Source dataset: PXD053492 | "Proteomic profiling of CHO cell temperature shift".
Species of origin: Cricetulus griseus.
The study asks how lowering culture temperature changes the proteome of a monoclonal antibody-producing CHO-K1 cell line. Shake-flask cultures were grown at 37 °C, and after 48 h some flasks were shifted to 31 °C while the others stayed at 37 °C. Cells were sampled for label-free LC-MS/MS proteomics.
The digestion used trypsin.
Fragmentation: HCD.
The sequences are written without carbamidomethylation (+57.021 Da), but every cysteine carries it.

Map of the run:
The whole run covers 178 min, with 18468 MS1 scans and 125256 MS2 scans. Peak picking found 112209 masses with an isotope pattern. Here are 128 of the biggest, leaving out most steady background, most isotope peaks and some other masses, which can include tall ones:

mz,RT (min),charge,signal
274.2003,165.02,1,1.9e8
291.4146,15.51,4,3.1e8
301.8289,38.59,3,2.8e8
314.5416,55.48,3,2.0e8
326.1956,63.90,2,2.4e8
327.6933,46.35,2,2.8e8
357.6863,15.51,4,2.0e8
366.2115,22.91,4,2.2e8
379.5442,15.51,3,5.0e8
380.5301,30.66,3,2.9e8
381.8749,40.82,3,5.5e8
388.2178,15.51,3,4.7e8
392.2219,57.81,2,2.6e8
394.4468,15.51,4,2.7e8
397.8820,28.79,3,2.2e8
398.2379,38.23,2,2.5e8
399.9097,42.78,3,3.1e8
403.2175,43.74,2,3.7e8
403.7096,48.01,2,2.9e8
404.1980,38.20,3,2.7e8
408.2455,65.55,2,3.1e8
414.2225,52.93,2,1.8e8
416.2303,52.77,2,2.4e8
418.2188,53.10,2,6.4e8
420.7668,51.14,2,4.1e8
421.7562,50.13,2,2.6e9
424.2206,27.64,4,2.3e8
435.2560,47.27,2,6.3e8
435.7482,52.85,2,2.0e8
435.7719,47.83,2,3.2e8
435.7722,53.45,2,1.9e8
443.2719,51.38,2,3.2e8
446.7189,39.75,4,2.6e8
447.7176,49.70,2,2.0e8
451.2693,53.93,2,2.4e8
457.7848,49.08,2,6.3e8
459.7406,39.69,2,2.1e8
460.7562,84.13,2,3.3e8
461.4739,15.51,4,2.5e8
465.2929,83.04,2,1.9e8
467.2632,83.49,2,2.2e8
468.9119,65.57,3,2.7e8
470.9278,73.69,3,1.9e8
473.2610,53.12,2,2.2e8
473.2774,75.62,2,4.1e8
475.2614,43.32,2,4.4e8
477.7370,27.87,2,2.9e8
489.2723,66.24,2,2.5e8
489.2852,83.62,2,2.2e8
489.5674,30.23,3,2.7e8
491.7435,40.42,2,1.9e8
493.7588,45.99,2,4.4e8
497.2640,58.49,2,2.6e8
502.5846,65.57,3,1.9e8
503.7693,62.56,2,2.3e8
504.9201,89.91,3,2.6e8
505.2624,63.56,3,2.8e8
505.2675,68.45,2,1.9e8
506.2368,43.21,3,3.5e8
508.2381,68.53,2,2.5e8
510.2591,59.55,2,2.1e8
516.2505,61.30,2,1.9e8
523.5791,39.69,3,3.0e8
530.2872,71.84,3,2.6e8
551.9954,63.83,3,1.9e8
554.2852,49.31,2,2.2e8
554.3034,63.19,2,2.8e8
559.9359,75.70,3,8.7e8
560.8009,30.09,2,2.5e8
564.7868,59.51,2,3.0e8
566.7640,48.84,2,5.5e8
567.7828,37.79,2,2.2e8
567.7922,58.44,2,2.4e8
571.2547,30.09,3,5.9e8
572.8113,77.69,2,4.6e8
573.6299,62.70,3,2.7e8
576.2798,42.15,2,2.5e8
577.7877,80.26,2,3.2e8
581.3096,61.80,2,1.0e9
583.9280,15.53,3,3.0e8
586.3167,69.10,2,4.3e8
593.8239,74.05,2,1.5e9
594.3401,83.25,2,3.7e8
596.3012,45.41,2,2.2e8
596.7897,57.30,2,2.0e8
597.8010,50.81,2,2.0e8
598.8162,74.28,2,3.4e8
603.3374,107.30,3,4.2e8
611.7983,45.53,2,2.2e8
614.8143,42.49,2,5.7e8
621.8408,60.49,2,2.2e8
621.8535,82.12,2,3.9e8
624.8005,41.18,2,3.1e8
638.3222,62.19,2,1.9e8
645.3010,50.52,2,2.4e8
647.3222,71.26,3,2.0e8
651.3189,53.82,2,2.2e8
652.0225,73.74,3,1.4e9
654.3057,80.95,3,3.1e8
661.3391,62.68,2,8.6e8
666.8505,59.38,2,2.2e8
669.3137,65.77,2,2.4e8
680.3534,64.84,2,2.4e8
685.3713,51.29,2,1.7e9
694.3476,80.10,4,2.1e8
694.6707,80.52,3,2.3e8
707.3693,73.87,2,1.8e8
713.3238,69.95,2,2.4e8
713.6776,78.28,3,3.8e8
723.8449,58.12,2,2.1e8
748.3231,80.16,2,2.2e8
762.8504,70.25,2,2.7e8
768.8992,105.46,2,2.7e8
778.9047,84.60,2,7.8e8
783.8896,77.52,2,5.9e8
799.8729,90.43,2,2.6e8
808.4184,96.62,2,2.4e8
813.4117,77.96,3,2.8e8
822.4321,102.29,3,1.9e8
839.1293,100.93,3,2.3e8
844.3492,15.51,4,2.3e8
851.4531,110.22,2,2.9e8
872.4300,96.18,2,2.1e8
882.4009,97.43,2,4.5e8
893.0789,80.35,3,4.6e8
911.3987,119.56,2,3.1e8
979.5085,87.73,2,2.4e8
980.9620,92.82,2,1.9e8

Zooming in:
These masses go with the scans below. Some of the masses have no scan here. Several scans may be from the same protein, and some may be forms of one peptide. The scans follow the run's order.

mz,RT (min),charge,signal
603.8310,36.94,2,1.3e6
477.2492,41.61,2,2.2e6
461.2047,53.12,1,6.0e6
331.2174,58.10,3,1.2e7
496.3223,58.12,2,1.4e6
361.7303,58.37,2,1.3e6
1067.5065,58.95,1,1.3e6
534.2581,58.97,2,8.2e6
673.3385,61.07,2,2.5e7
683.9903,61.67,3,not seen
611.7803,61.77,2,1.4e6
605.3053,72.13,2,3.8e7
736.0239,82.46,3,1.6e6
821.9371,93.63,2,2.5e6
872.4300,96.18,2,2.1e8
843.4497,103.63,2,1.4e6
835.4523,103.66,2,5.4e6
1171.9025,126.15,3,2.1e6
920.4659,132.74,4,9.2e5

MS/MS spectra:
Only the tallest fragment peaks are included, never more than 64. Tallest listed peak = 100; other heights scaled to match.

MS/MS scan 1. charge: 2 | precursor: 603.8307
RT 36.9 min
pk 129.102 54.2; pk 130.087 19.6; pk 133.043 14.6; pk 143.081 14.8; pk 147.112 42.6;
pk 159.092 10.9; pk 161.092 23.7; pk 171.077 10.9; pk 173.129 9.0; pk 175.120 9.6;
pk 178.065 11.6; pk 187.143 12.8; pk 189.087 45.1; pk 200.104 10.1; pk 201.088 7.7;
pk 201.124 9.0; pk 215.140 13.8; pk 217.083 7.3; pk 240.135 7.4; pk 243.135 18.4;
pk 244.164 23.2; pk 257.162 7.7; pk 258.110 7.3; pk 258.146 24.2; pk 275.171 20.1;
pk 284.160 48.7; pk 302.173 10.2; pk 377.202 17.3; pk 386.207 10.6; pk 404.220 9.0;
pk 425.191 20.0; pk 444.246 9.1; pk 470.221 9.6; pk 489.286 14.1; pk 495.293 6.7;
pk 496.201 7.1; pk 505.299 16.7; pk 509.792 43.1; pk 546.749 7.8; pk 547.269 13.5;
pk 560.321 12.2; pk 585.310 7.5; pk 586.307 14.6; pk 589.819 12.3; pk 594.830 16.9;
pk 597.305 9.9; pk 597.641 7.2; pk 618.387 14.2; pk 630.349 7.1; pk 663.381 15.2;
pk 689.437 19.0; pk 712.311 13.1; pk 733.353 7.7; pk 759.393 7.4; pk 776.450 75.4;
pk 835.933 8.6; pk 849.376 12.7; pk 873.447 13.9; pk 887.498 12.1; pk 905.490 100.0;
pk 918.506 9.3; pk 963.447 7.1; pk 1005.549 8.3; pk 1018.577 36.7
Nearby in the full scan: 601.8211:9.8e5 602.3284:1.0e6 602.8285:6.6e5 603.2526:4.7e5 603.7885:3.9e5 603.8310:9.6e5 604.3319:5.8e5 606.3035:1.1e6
Likeliest peptide: STIESALKTEK
Conf.: 99%
Peak assignments: 129.102 (y1-H2O+); 130.087 (y1-NH3+); 147.112 (y1+); 161.092 (a2+); 171.077 (b2-H2O+); 187.143 (TI-CO internal); 189.087 (b2+); 215.140 (TI internal); 217.083 (ES internal); 243.135 (IE internal); 258.146 (y2-H2O+); 284.160 (b3-H2O+); 302.173 (b3+); 377.202 (y3+); 444.246 (y8-H2O++); 505.299 (y4+); 509.792 (y9++); 560.321 (y10++); 594.830 (p-H2O++); 618.387 (y5+); 776.450 (y7+); 887.498 (y8-H2O+); 905.490 (y8+); 1018.577 (y9+)

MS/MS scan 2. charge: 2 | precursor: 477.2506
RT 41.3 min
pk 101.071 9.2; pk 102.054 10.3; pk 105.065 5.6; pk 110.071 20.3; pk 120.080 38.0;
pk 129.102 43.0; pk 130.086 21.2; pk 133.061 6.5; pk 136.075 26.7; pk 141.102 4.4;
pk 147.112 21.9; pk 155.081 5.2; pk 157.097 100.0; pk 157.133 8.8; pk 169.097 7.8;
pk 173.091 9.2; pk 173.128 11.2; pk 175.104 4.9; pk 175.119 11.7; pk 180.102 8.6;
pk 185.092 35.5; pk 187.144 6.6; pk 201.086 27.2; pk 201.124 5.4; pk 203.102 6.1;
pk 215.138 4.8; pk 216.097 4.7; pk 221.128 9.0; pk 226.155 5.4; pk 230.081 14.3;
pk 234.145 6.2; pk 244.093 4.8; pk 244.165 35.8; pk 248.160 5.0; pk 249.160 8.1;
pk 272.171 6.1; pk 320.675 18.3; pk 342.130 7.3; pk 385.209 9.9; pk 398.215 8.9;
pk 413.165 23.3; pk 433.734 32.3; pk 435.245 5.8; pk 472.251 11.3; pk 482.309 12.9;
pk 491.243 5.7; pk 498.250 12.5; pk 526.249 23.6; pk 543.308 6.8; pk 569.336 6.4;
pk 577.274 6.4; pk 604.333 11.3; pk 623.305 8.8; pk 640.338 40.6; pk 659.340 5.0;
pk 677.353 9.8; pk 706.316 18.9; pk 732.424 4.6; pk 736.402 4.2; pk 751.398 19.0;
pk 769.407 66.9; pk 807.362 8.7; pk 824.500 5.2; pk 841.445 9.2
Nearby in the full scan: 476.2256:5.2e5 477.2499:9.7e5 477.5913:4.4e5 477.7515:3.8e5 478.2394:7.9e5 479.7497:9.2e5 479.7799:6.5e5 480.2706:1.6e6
Likeliest peptide: SPPEDAIPK
Conf.: 99%
Peak assignments: 102.054 (imm. E); 129.102 (y1-H2O+); 130.086 (y1-NH3+); 147.112 (y1+); 157.097 (a2+); 185.092 (b2+); 226.155 (y2-H2O+); 244.165 (y2+); 342.130 (PED internal); 385.209 (y7++); 413.165 (PEDA internal); 433.734 (y8++); 526.249 (PEDAI internal); 543.308 (y5+); 623.305 (PPEDAI internal); 751.398 (y7-H2O+); 769.407 (y7+)

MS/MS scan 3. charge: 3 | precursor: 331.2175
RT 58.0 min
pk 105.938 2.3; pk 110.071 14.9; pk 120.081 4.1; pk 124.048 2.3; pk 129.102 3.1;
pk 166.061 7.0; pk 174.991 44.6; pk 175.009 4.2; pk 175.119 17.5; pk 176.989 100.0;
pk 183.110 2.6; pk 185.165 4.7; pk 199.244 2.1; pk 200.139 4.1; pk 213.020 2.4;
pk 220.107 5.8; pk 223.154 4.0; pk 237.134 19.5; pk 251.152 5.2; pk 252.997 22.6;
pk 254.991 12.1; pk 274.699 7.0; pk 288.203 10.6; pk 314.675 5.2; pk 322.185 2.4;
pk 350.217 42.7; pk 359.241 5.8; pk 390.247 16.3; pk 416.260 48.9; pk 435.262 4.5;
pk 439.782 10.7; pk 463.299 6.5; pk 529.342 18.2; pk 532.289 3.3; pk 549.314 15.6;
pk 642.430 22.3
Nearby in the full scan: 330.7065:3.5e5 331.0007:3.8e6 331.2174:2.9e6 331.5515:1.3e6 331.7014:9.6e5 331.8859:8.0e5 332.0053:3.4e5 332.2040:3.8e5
Likeliest peptide: LVHIIGALR
Conf.: 99%
Peak assignments: 110.071 (imm. H); 175.119 (y1+); 185.165 (a2+); 223.154 (HI-CO internal); 237.134 (VH internal); 251.152 (HI internal); 288.203 (y2+); 350.217 (b3+); 359.241 (y3+); 390.247 (y7++); 416.260 (y4+); 439.782 (y8++); 463.299 (b4+); 529.342 (y5+); 642.430 (y6+)

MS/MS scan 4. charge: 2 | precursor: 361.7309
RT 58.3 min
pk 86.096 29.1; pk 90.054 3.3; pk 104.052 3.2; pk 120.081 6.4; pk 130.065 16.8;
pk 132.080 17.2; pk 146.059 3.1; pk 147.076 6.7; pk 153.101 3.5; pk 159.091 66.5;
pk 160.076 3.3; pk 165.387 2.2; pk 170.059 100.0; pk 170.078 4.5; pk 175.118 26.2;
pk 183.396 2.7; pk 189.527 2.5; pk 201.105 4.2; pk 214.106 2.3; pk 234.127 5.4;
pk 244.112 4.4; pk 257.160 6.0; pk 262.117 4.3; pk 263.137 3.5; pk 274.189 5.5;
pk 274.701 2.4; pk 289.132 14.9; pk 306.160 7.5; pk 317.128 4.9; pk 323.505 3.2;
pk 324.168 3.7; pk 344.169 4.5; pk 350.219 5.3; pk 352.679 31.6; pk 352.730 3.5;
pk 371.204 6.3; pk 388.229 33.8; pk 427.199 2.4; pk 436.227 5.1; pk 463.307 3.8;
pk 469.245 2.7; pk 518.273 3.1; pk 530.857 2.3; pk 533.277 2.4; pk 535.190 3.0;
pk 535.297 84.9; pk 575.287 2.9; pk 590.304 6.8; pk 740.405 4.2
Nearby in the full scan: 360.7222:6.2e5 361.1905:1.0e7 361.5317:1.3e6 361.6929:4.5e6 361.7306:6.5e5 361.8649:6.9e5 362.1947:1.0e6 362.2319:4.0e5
Against scan 3, the neutral mass is about 269.18 Da lighter. Recurring here: scan 3's b3+ and b4+. Shifted by that mass: that scan's y3+ to 90.054 (y1+ here), y4+ to 147.076 (y2+ here).
Likeliest peptide: LVHIIGA
Conf.: 55%
Not ruled out: none of these [45%]
Peak assignments: 86.096 (imm. L/I); 90.054 (y1+); 147.076 (y2+); 350.219 (b3+); 352.730 (p-H2O++); 463.307 (b4+)

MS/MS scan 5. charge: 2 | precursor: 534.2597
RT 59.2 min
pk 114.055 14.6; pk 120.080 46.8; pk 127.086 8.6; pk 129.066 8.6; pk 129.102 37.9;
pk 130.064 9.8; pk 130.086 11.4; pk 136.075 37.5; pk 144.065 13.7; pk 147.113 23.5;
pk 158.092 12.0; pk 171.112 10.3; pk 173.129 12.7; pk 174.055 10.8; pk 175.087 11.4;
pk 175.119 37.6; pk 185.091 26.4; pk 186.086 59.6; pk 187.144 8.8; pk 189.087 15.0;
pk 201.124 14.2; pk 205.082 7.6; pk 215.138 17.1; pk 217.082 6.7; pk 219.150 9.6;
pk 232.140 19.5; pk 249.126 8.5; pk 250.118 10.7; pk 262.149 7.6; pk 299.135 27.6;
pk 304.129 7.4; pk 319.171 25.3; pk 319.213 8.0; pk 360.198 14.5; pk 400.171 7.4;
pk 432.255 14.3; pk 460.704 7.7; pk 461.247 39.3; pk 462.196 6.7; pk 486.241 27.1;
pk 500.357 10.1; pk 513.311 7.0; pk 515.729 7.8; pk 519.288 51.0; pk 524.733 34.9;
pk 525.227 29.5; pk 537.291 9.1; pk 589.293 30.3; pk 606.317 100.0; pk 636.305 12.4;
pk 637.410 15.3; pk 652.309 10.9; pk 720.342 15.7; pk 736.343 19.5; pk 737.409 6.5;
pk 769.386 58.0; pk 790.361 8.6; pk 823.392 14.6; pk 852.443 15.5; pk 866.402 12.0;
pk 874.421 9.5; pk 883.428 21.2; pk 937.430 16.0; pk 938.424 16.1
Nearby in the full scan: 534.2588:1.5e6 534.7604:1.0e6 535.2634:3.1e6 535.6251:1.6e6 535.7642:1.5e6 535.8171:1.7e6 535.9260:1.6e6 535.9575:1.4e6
Likeliest peptide: [+42.0106]-AANYSSIGSR
Conf.: 99%
Peak assignments: 114.055 (b1+); 136.075 (imm. Y); 158.092 (y1-NH3+); 171.112 (IG internal); 173.129 (SI-CO internal); 175.119 (y1+); 185.091 (b2+); 186.086 (AN internal); 201.124 (SI internal); 262.149 (y2+); 299.135 (b3+); 319.171 (y3+); 432.255 (y4+); 462.196 (b4+); 519.288 (y5+); 589.293 (y6-NH3+); 606.317 (y6+); 769.386 (y7+); 866.402 (y8-NH3+); 883.428 (y8+); 937.430 (y9-NH3+)

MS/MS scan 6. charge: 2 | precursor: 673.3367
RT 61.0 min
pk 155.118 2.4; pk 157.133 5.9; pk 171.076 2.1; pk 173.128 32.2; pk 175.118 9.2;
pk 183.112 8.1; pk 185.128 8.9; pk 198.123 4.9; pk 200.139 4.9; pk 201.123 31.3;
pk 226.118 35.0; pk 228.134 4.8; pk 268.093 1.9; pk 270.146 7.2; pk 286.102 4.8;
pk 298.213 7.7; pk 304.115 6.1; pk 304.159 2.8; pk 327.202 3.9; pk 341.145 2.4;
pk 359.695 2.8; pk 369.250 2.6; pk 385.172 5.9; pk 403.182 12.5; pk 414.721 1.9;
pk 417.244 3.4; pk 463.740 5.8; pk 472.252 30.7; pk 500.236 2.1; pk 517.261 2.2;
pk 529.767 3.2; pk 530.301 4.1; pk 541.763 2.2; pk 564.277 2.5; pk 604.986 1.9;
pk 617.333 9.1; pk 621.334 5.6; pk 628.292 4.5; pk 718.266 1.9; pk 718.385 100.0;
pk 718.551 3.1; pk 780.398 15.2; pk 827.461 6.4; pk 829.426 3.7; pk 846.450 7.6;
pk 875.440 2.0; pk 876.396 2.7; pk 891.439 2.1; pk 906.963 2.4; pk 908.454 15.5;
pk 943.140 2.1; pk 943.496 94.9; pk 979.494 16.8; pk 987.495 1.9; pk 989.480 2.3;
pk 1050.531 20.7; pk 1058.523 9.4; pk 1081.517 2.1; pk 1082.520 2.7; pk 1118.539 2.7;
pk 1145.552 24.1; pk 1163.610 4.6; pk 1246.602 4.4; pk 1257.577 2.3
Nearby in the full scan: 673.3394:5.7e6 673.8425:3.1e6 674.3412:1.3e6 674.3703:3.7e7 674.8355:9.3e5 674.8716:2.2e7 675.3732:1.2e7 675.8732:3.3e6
Likeliest peptide: VTSDPQPGFLER
Conf.: 99%
Peak assignments: 173.128 (a2+); 175.118 (y1+); 183.112 (b2-H2O+); 198.123 (PQ-CO internal); 201.123 (b2+); 226.118 (PQ internal); 270.146 (b3-H2O+); 286.102 (TSD-H2O internal); 304.115 (TSD internal); 304.159 (y2+); 341.145 (DPQ internal); 359.695 (y6++); 385.172 (b4-H2O+); 403.182 (b4+); 414.721 (y7-H2O++); 417.244 (y3+); 463.740 (y8-NH3++); 472.252 (y8++); 500.236 (b5+); 529.767 (y9++); 564.277 (y10-H2O++); 621.334 (y5+); 628.292 (b6+); 718.385 (y6+); 829.426 (y7-NH3+); 846.450 (y7+); 943.496 (y8+); 1058.523 (y9+); 1145.552 (y10+); 1246.602 (y11+)

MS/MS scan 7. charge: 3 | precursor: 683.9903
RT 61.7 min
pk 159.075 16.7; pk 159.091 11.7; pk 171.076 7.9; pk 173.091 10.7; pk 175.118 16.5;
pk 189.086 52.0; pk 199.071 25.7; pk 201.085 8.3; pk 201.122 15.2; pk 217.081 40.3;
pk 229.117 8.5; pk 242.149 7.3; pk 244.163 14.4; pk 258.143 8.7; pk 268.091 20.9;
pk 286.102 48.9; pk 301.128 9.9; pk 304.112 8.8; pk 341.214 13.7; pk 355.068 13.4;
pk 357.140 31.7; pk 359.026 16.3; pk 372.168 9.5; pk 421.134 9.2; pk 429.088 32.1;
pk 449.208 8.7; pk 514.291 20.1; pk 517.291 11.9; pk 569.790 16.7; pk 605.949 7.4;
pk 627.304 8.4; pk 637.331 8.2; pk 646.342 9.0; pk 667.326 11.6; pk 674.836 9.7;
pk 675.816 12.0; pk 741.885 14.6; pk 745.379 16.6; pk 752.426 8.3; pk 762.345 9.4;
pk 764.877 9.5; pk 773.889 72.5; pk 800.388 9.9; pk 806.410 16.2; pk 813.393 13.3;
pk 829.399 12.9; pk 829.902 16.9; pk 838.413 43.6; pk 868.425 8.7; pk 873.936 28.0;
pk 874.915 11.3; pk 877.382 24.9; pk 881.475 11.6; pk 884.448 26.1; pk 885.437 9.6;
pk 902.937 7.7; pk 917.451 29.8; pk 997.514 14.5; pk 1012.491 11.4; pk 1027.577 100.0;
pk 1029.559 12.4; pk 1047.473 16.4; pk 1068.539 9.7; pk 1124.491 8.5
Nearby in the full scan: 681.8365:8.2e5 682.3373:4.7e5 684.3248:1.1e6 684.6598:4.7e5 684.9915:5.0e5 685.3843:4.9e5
Likeliest peptide: DTSAEGSEM[+15.9949]VPGKVELQEK
Conf.: 90%
Peak assignments: 159.075 (SA internal); 173.091 (AE-CO internal); 189.086 (a2+); 199.071 (b2-H2O+); 201.085 (AE internal); 201.122 (VE-CO internal); 217.081 (b2+); 229.117 (VE internal); 242.149 (LQ internal); 258.143 (y2-H2O+); 286.102 (b3-H2O+); 304.112 (b3+); 357.140 (b4-H2O+); 421.134 (GSEM[+15.9949] internal); 514.291 (y9++); 517.291 (y4+); 646.342 (y5+); 745.379 (y13++); 764.877 (y14-H2O++); 773.889 (y14++); 806.410 (y15-CH4SO++); 829.399 (y15-H2O++); 829.902 (y15-NH3++); 838.413 (y15++); 873.936 (y16++); 917.451 (y17++); 1027.577 (y9+)

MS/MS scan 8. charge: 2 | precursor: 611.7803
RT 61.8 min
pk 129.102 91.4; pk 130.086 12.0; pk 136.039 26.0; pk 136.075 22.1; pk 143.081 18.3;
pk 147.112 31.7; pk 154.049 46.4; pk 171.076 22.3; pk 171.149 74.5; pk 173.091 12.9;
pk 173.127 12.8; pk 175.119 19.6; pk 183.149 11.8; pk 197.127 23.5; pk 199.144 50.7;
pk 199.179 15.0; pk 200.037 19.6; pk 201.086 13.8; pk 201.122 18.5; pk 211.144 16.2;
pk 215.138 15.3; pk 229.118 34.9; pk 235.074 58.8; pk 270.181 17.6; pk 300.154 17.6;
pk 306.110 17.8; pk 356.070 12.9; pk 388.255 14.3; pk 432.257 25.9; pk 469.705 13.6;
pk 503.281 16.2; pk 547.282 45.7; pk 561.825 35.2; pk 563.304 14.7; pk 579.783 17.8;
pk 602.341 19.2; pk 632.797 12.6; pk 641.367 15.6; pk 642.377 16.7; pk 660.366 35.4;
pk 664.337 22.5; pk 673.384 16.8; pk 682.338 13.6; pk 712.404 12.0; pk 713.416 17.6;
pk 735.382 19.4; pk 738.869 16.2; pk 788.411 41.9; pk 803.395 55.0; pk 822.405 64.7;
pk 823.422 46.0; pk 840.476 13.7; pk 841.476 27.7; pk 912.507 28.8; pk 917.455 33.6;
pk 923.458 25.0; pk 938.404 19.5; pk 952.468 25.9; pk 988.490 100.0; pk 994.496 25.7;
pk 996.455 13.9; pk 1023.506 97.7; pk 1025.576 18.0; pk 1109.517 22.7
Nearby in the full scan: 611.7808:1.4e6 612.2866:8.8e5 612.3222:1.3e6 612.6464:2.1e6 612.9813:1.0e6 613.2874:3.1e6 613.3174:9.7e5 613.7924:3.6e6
Likeliest peptide: SM[+15.9949]AEDAVDAAVK
Conf.: 99%
Peak assignments: 129.102 (y1-H2O+); 130.086 (y1-NH3+); 147.112 (y1+); 171.076 (b2-CH4SO+); 235.074 (b2+); 306.110 (b3+); 388.255 (y4+); 503.281 (y5+); 579.783 (p-CH4SO++); 602.341 (y6+); 673.384 (y7+); 788.411 (y8+); 917.455 (y9+); 988.490 (y10+)
Likely interfering peptide: IDATSASMLASR/2 at m/z 611.81, with 175.119 (y1+); 229.118 (b2+); 300.154 (b3+); 735.382 (y7+); 822.405 (y8+); 923.458 (y9+); 994.496 (y10+); 1109.517 (y11+)

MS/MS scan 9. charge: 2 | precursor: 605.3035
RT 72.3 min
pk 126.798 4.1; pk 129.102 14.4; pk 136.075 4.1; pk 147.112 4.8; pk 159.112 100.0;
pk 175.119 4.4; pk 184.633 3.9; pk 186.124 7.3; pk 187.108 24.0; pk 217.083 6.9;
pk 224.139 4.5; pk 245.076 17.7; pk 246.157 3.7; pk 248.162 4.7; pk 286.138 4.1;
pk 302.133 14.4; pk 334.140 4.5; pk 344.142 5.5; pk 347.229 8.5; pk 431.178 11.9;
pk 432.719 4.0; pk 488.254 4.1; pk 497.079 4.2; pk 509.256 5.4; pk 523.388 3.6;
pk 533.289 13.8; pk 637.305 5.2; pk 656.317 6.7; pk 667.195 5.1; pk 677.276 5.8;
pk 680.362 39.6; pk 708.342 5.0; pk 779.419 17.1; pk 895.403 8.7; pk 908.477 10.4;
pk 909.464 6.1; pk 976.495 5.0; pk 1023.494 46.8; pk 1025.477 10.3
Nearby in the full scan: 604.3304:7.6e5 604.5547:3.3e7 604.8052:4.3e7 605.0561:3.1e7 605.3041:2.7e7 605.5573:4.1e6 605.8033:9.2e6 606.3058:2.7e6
Likeliest peptide: SVDEVFGEVTK
Conf.: 99%
Peak assignments: 129.102 (y1-H2O+); 147.112 (y1+); 159.112 (a2+); 187.108 (b2+); 217.083 (DE-CO internal); 245.076 (DE internal); 248.162 (y2+); 286.138 (GEV internal); 302.133 (b3+); 334.140 (FGE internal); 344.142 (VDE internal); 347.229 (y3+); 431.178 (b4+); 533.289 (y5+); 680.362 (y6+); 779.419 (y7+); 908.477 (y8+); 1023.494 (y9+)

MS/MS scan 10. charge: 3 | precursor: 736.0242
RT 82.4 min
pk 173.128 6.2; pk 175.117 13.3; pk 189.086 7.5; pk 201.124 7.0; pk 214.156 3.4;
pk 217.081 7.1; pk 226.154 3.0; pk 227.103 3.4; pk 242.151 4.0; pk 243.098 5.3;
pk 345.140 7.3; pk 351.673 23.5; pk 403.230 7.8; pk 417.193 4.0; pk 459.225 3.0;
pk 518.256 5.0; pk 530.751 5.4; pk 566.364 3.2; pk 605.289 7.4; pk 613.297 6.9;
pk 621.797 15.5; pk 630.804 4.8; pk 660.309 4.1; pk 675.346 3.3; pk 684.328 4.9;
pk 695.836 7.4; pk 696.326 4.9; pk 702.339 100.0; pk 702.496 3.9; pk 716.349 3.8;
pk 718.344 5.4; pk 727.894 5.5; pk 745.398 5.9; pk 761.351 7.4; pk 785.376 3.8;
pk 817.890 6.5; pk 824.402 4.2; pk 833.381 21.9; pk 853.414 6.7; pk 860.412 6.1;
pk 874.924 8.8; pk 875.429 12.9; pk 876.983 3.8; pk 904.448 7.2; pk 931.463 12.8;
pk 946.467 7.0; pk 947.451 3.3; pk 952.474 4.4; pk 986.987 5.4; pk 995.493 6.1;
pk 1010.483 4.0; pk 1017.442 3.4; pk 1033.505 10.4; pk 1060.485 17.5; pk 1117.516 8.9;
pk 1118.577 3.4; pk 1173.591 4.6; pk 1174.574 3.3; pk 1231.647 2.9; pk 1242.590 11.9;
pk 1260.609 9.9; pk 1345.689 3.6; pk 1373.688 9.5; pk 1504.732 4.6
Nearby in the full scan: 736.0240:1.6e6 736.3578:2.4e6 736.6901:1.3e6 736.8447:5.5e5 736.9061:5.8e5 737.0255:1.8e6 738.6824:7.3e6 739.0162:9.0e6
Likeliest peptide: SEQLTDRTEISLMPSDIDR
Conf.: 99%
Peak assignments: 173.128 (IS-CO internal); 175.117 (y1+); 189.086 (a2+); 201.124 (IS internal); 214.156 (QL-CO internal); 217.081 (b2+); 242.151 (QL internal); 345.140 (b3+); 351.673 (y6++); 403.230 (y3+); 417.193 (y7++); 518.256 (y4+); 530.751 (b9++); 605.289 (y5+); 621.797 (b11-H2O++); 630.804 (b11++); 684.328 (y6-H2O+); 702.339 (y6+); 824.402 (y14++); 833.381 (y7+); 874.924 (y15++); 875.429 (y15++ isotope); 946.467 (y8+); 986.987 (y17-NH3++); 995.493 (y17++); 1033.505 (y9+); 1060.485 (b9+); 1242.590 (b11-H2O+); 1260.609 (b11+); 1345.689 (a12+); 1373.688 (b12+); 1504.732 (b13+)

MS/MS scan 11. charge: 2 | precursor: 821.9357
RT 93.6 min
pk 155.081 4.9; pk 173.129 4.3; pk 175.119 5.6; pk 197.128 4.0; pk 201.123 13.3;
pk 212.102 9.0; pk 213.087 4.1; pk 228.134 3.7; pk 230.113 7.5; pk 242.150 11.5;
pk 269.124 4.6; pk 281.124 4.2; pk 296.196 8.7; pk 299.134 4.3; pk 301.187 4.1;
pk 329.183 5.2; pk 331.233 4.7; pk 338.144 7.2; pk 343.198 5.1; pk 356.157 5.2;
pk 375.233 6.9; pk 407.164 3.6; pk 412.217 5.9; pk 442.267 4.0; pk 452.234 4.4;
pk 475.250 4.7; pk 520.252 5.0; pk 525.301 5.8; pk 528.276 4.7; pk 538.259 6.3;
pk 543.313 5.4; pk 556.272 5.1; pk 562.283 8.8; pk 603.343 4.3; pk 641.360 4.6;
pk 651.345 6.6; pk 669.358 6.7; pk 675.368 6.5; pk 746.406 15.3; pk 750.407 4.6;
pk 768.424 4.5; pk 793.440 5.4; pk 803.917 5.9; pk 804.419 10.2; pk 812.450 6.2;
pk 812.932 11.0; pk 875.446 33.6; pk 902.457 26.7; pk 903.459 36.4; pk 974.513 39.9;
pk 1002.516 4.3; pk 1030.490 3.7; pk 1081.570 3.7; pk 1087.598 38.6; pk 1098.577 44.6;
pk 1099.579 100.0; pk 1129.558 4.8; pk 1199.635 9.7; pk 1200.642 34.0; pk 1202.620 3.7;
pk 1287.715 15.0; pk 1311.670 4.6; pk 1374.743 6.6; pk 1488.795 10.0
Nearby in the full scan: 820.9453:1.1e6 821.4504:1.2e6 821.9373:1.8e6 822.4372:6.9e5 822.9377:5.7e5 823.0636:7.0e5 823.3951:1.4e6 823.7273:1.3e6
Likeliest peptide: GPGGSSLLVEALSSSGPK
Conf.: 99%
Peak assignments: 155.081 (b2+); 212.102 (b3+); 269.124 (b4+); 299.134 (PGGS internal); 301.187 (y3+); 338.144 (b5-H2O+); 356.157 (b5+); 475.250 (y5+); 528.276 (a7+); 538.259 (b7-H2O+); 556.272 (b7+); 562.283 (y6+); 641.360 (a8+); 651.345 (b8-H2O+); 669.358 (b8+); 675.368 (y7+); 746.406 (y8+); 750.407 (b9-H2O+); 768.424 (b9+); 812.932 (p-H2O++); 875.446 (y9+); 974.513 (y10+); 1087.598 (y11+); 1287.715 (y13+); 1374.743 (y14+); 1488.795 (y16+)
Likely interfering peptide: LSLQTPVPSDIDISR/2 at m/z 820.94, with 175.119 (y1+); 201.123 (b2+); 375.233 (y3+); 442.267 (b4+); 543.313 (b5+); 603.343 (y5+); 902.457 (y8+); 1098.577 (y10+)

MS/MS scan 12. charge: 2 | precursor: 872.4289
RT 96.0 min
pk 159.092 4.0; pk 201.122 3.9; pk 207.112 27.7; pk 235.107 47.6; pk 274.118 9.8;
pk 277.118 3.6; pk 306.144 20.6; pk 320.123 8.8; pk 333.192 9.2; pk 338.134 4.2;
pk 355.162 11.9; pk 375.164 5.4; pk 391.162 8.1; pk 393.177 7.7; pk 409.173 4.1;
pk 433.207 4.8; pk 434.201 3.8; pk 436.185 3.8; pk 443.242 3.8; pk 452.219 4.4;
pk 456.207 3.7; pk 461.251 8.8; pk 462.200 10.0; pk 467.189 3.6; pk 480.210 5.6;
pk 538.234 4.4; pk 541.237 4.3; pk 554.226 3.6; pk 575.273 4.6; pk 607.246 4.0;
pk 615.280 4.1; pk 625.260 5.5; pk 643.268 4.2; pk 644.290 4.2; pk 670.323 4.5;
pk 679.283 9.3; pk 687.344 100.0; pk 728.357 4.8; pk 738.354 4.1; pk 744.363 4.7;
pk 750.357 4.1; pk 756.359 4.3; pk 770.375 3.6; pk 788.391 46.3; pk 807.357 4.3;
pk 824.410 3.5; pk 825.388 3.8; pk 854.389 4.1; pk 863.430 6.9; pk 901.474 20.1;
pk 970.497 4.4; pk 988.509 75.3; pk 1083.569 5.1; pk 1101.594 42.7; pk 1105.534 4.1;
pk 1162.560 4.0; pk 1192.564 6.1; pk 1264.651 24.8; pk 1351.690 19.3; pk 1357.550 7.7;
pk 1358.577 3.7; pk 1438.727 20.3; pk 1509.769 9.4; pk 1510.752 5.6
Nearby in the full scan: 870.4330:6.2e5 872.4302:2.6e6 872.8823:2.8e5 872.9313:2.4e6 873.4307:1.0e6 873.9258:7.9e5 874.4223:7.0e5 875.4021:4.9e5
Likeliest peptide: no peptide assigned

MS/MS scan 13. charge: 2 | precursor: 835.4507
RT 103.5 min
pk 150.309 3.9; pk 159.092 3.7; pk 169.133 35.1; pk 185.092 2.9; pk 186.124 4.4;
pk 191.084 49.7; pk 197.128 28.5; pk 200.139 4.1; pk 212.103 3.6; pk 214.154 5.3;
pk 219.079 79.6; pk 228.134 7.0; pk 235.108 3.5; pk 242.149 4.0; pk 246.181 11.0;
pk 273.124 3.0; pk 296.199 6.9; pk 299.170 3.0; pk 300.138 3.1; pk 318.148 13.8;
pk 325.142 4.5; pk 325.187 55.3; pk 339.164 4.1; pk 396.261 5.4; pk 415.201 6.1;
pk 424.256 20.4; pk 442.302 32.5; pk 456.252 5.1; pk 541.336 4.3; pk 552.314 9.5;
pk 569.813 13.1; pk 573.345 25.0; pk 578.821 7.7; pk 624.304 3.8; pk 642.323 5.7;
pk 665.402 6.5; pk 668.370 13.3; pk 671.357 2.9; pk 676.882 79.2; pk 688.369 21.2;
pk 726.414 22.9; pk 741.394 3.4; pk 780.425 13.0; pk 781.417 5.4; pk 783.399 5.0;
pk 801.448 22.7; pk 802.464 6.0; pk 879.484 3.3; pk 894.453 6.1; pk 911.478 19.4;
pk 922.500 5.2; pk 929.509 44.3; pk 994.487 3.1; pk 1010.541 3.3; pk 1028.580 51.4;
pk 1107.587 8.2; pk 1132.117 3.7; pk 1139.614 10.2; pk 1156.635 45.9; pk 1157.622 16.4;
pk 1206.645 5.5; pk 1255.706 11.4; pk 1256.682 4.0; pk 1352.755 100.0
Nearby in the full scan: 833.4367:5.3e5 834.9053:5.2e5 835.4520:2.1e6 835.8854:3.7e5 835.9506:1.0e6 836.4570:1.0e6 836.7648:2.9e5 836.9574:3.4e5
Likeliest peptide: SMVPVQVQLDMPVVK
Conf.: 99%
Peak assignments: 169.133 (VP-CO internal); 191.084 (a2+); 197.128 (VP internal); 200.139 (VQ-CO internal); 214.154 (QL-CO internal); 219.079 (b2+); 228.134 (VQ internal); 242.149 (QL internal); 246.181 (y2+); 296.199 (VPV internal); 300.138 (b3-H2O+); 318.148 (b3+); 325.187 (PVQ internal); 415.201 (b4+); 424.256 (VPVQ internal); 442.302 (y4+); 456.252 (y8-H2O++); 552.314 (PVQVQ internal); 569.813 (y10-H2O++); 573.345 (y5+); 578.821 (y10++); 642.323 (b6+); 668.370 (y12-NH3++); 676.882 (y12++); 688.369 (y6+); 726.414 (y13++); 741.394 (b7+); 801.448 (y7+); 929.509 (y8+); 1028.580 (y9+); 1139.614 (y10-NH3+); 1156.635 (y10+); 1255.706 (y11+); 1352.755 (y12+)

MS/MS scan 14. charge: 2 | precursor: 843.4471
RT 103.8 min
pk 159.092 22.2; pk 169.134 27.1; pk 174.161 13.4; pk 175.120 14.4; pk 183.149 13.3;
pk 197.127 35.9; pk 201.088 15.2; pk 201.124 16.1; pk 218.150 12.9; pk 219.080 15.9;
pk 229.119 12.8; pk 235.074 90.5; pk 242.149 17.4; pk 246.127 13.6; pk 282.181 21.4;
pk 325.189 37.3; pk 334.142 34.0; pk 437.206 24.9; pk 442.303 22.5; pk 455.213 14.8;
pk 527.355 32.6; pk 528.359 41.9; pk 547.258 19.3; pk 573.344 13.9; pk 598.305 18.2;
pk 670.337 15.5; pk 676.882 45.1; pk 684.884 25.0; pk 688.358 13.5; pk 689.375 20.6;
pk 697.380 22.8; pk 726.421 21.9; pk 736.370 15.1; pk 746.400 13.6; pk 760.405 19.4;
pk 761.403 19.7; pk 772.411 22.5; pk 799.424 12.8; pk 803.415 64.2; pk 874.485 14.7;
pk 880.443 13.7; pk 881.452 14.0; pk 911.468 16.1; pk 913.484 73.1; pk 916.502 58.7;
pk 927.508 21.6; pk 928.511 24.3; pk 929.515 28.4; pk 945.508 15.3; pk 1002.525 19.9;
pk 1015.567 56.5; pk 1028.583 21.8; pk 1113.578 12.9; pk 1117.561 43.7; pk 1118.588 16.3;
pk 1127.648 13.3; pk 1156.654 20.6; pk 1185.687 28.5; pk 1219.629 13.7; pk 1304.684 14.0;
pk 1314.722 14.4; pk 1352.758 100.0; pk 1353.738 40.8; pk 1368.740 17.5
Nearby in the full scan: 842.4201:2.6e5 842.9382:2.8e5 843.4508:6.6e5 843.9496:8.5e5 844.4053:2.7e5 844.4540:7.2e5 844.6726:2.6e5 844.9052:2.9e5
Against scan 13, this peptide measures about 15.99 Da heavier. Recurring here: that scan's y5+, y6+, y8+, y9+, y10+, y12+, y12++ and y13++. Moved by the same mass: scan 13's b2+ to 235.074, b3+ to 334.142.
Likeliest peptide: SM[+15.9949]VPVQVQLDMPVVK
Conf.: 99%
Peak assignments: 235.074 (b2+); 325.189 (PVQ internal); 334.142 (b3+); 442.303 (y4+); 573.344 (y5+); 676.882 (y12++); 688.358 (y6+); 726.421 (y13++); 929.515 (y8+); 1028.583 (y9+); 1113.578 (b10+); 1156.654 (y10+); 1352.758 (y12+)

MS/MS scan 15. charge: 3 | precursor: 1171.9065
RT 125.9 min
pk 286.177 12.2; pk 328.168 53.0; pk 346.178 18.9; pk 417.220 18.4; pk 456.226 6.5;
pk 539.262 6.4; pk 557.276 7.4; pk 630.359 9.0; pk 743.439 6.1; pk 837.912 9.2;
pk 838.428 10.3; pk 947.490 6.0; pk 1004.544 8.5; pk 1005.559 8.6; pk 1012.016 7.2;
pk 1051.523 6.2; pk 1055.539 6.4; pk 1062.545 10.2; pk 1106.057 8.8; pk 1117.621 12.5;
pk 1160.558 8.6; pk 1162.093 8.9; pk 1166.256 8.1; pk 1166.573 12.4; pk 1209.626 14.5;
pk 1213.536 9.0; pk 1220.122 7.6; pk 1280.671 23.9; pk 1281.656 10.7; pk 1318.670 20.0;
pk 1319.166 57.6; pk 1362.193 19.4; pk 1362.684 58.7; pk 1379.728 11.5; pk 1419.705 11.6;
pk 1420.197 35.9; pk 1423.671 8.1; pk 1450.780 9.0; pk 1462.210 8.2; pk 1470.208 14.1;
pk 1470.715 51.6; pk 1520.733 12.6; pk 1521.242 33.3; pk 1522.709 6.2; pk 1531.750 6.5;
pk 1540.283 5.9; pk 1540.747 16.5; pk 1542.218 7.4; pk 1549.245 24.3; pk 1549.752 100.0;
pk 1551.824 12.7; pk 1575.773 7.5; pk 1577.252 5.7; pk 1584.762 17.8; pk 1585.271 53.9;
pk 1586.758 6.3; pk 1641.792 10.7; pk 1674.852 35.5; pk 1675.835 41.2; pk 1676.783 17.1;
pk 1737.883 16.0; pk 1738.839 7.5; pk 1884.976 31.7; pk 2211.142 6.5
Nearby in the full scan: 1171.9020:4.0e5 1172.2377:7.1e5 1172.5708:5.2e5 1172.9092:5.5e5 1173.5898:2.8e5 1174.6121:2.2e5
Likeliest peptide: MTIAGTTDSPTDITSHPIPSEEDINFILNEVR
Conf.: 90%
Peak assignments: 286.177 (TIA internal); 328.168 (b3-H2O+); 346.178 (b3+); 417.220 (b4+); 456.226 (b5-H2O+); 557.276 (b6-H2O+); 630.359 (y5+); 743.439 (y6+); 837.912 (y14++); 1004.544 (y8+); 1117.621 (y9+); 1162.093 (y20++); 1318.670 (y23++); 1319.166 (y23++ isotope); 1362.193 (y24++); 1362.684 (y24++ isotope); 1419.705 (y25++); 1420.197 (y25++ isotope); 1470.208 (y26++); 1520.733 (y27++); 1521.242 (y27++ isotope); 1540.747 (y28-NH3++); 1549.245 (y28++); 1575.773 (y29-H2O++); 1584.762 (y29++); 1585.271 (y29++ isotope); 1674.852 (y14+); 1884.976 (y16+)

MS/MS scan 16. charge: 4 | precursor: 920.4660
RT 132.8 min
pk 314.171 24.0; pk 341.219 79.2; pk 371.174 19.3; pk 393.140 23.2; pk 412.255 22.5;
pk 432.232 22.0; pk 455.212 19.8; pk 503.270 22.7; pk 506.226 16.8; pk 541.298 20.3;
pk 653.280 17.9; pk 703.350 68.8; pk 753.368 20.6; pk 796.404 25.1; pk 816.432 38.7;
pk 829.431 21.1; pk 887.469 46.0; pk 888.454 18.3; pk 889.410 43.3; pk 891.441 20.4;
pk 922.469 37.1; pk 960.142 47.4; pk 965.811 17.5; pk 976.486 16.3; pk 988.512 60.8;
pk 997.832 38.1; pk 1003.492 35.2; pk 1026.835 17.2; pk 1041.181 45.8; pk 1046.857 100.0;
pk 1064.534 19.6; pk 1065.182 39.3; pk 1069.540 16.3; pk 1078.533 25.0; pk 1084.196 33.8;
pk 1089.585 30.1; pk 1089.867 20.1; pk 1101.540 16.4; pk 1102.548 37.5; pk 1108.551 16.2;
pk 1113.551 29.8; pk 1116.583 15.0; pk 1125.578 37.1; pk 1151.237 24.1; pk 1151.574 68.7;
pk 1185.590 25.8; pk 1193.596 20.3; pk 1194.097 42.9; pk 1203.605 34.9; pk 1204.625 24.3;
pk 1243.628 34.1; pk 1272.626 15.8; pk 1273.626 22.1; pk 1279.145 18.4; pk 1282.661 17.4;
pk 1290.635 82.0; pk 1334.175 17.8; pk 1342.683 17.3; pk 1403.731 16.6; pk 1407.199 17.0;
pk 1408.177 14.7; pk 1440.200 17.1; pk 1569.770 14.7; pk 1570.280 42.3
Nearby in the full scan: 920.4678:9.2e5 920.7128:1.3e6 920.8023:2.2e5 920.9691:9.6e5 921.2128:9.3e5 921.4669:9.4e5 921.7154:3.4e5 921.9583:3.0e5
Likeliest peptide: VQLAEPDLEQAVHLIQALNNHEDVIHVYDNIE
Conf.: 90%
Peak assignments: 314.171 (LAE internal); 341.219 (b3+); 393.140 (YDN internal); 412.255 (b4+); 455.212 (EPDL internal); 506.226 (YDNI internal); 541.298 (b5+); 653.280 (y5+); 753.368 (b7+); 889.410 (y7+); 1046.857 (y27+++); 1089.867 (y28+++); 1101.540 (y9+); 1113.551 (y29+++); 1151.237 (y30+++); 1151.574 (y30+++ isotope); 1193.596 (y20++); 1194.097 (y20++ isotope); 1334.175 (y23-NH3++); 1342.683 (y23++); 1407.199 (y24++); 1569.770 (y27++); 1570.280 (y27++ isotope)

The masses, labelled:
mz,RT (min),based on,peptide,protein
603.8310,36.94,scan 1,STIESALKTEK,Translational activator of cytochrome c oxidase 1 (G3HGE9)
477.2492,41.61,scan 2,SPPEDAIPK,Rcc1
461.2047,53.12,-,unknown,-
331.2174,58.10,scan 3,LVHIIGALR,Tmem43
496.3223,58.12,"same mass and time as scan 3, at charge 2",LVHIIGALR,Tmem43
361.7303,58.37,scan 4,LVHIIGA (uncertain),"Tmem43, if the peptide is right"
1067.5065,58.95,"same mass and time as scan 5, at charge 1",[+42.0106]-AANYSSIGSR,Tmem43
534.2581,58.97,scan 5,[+42.0106]-AANYSSIGSR,Tmem43
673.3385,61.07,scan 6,VTSDPQPGFLER,Tmem43
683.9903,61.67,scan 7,DTSAEGSEM[+15.9949]VPGKVELQEK,Rcc1
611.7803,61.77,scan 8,SM[+15.9949]AEDAVDAAVK,Gpd2
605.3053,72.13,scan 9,SVDEVFGEVTK,Cmpk1
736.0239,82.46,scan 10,SEQLTDRTEISLMPSDIDR,Gpd2
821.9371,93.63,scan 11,GPGGSSLLVEALSSSGPK,Translational activator of cytochrome c oxidase 1 (G3HGE9)
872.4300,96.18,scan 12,unknown,-
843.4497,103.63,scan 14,SM[+15.9949]VPVQVQLDMPVVK,Rcc1
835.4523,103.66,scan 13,SMVPVQVQLDMPVVK,Rcc1
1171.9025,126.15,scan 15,MTIAGTTDSPTDITSHPIPSEEDINFILNEVR,Gpd2
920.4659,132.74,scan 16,VQLAEPDLEQAVHLIQALNNHEDVIHVYDNIE,Translational activator of cytochrome c oxidase 1 (G3HGE9)

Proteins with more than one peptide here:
- Scans 1, 11 and 16: 3 peptides of Translational activator of cytochrome c oxidase 1 (LOC100773890, G3HGE9). These scans cover residues 117-127, 139-156 and 263-294 of its 294 residues.
- Scans 2, 7, 13 and 14: 3 peptides of Regulator of chromosome condensation (Rcc1, A0A9J7JUE9). These scans cover residues 44-52, 148-166 and 208-222 of its 467 residues.
- Scans 3, 5 and 6: 3 peptides of Transmembrane protein 43 (Tmem43, G3GS14). These scans cover residues 2-11, 17-28 and 88-96 of its 400 residues. Scan 4 may belong here too.
- Scans 8, 10 and 15: 3 peptides of Glycerol-3-phosphate dehydrogenase (Gpd2, G3HT22). These scans cover residues 349-380, 442-453 and 609-627 of its 727 residues.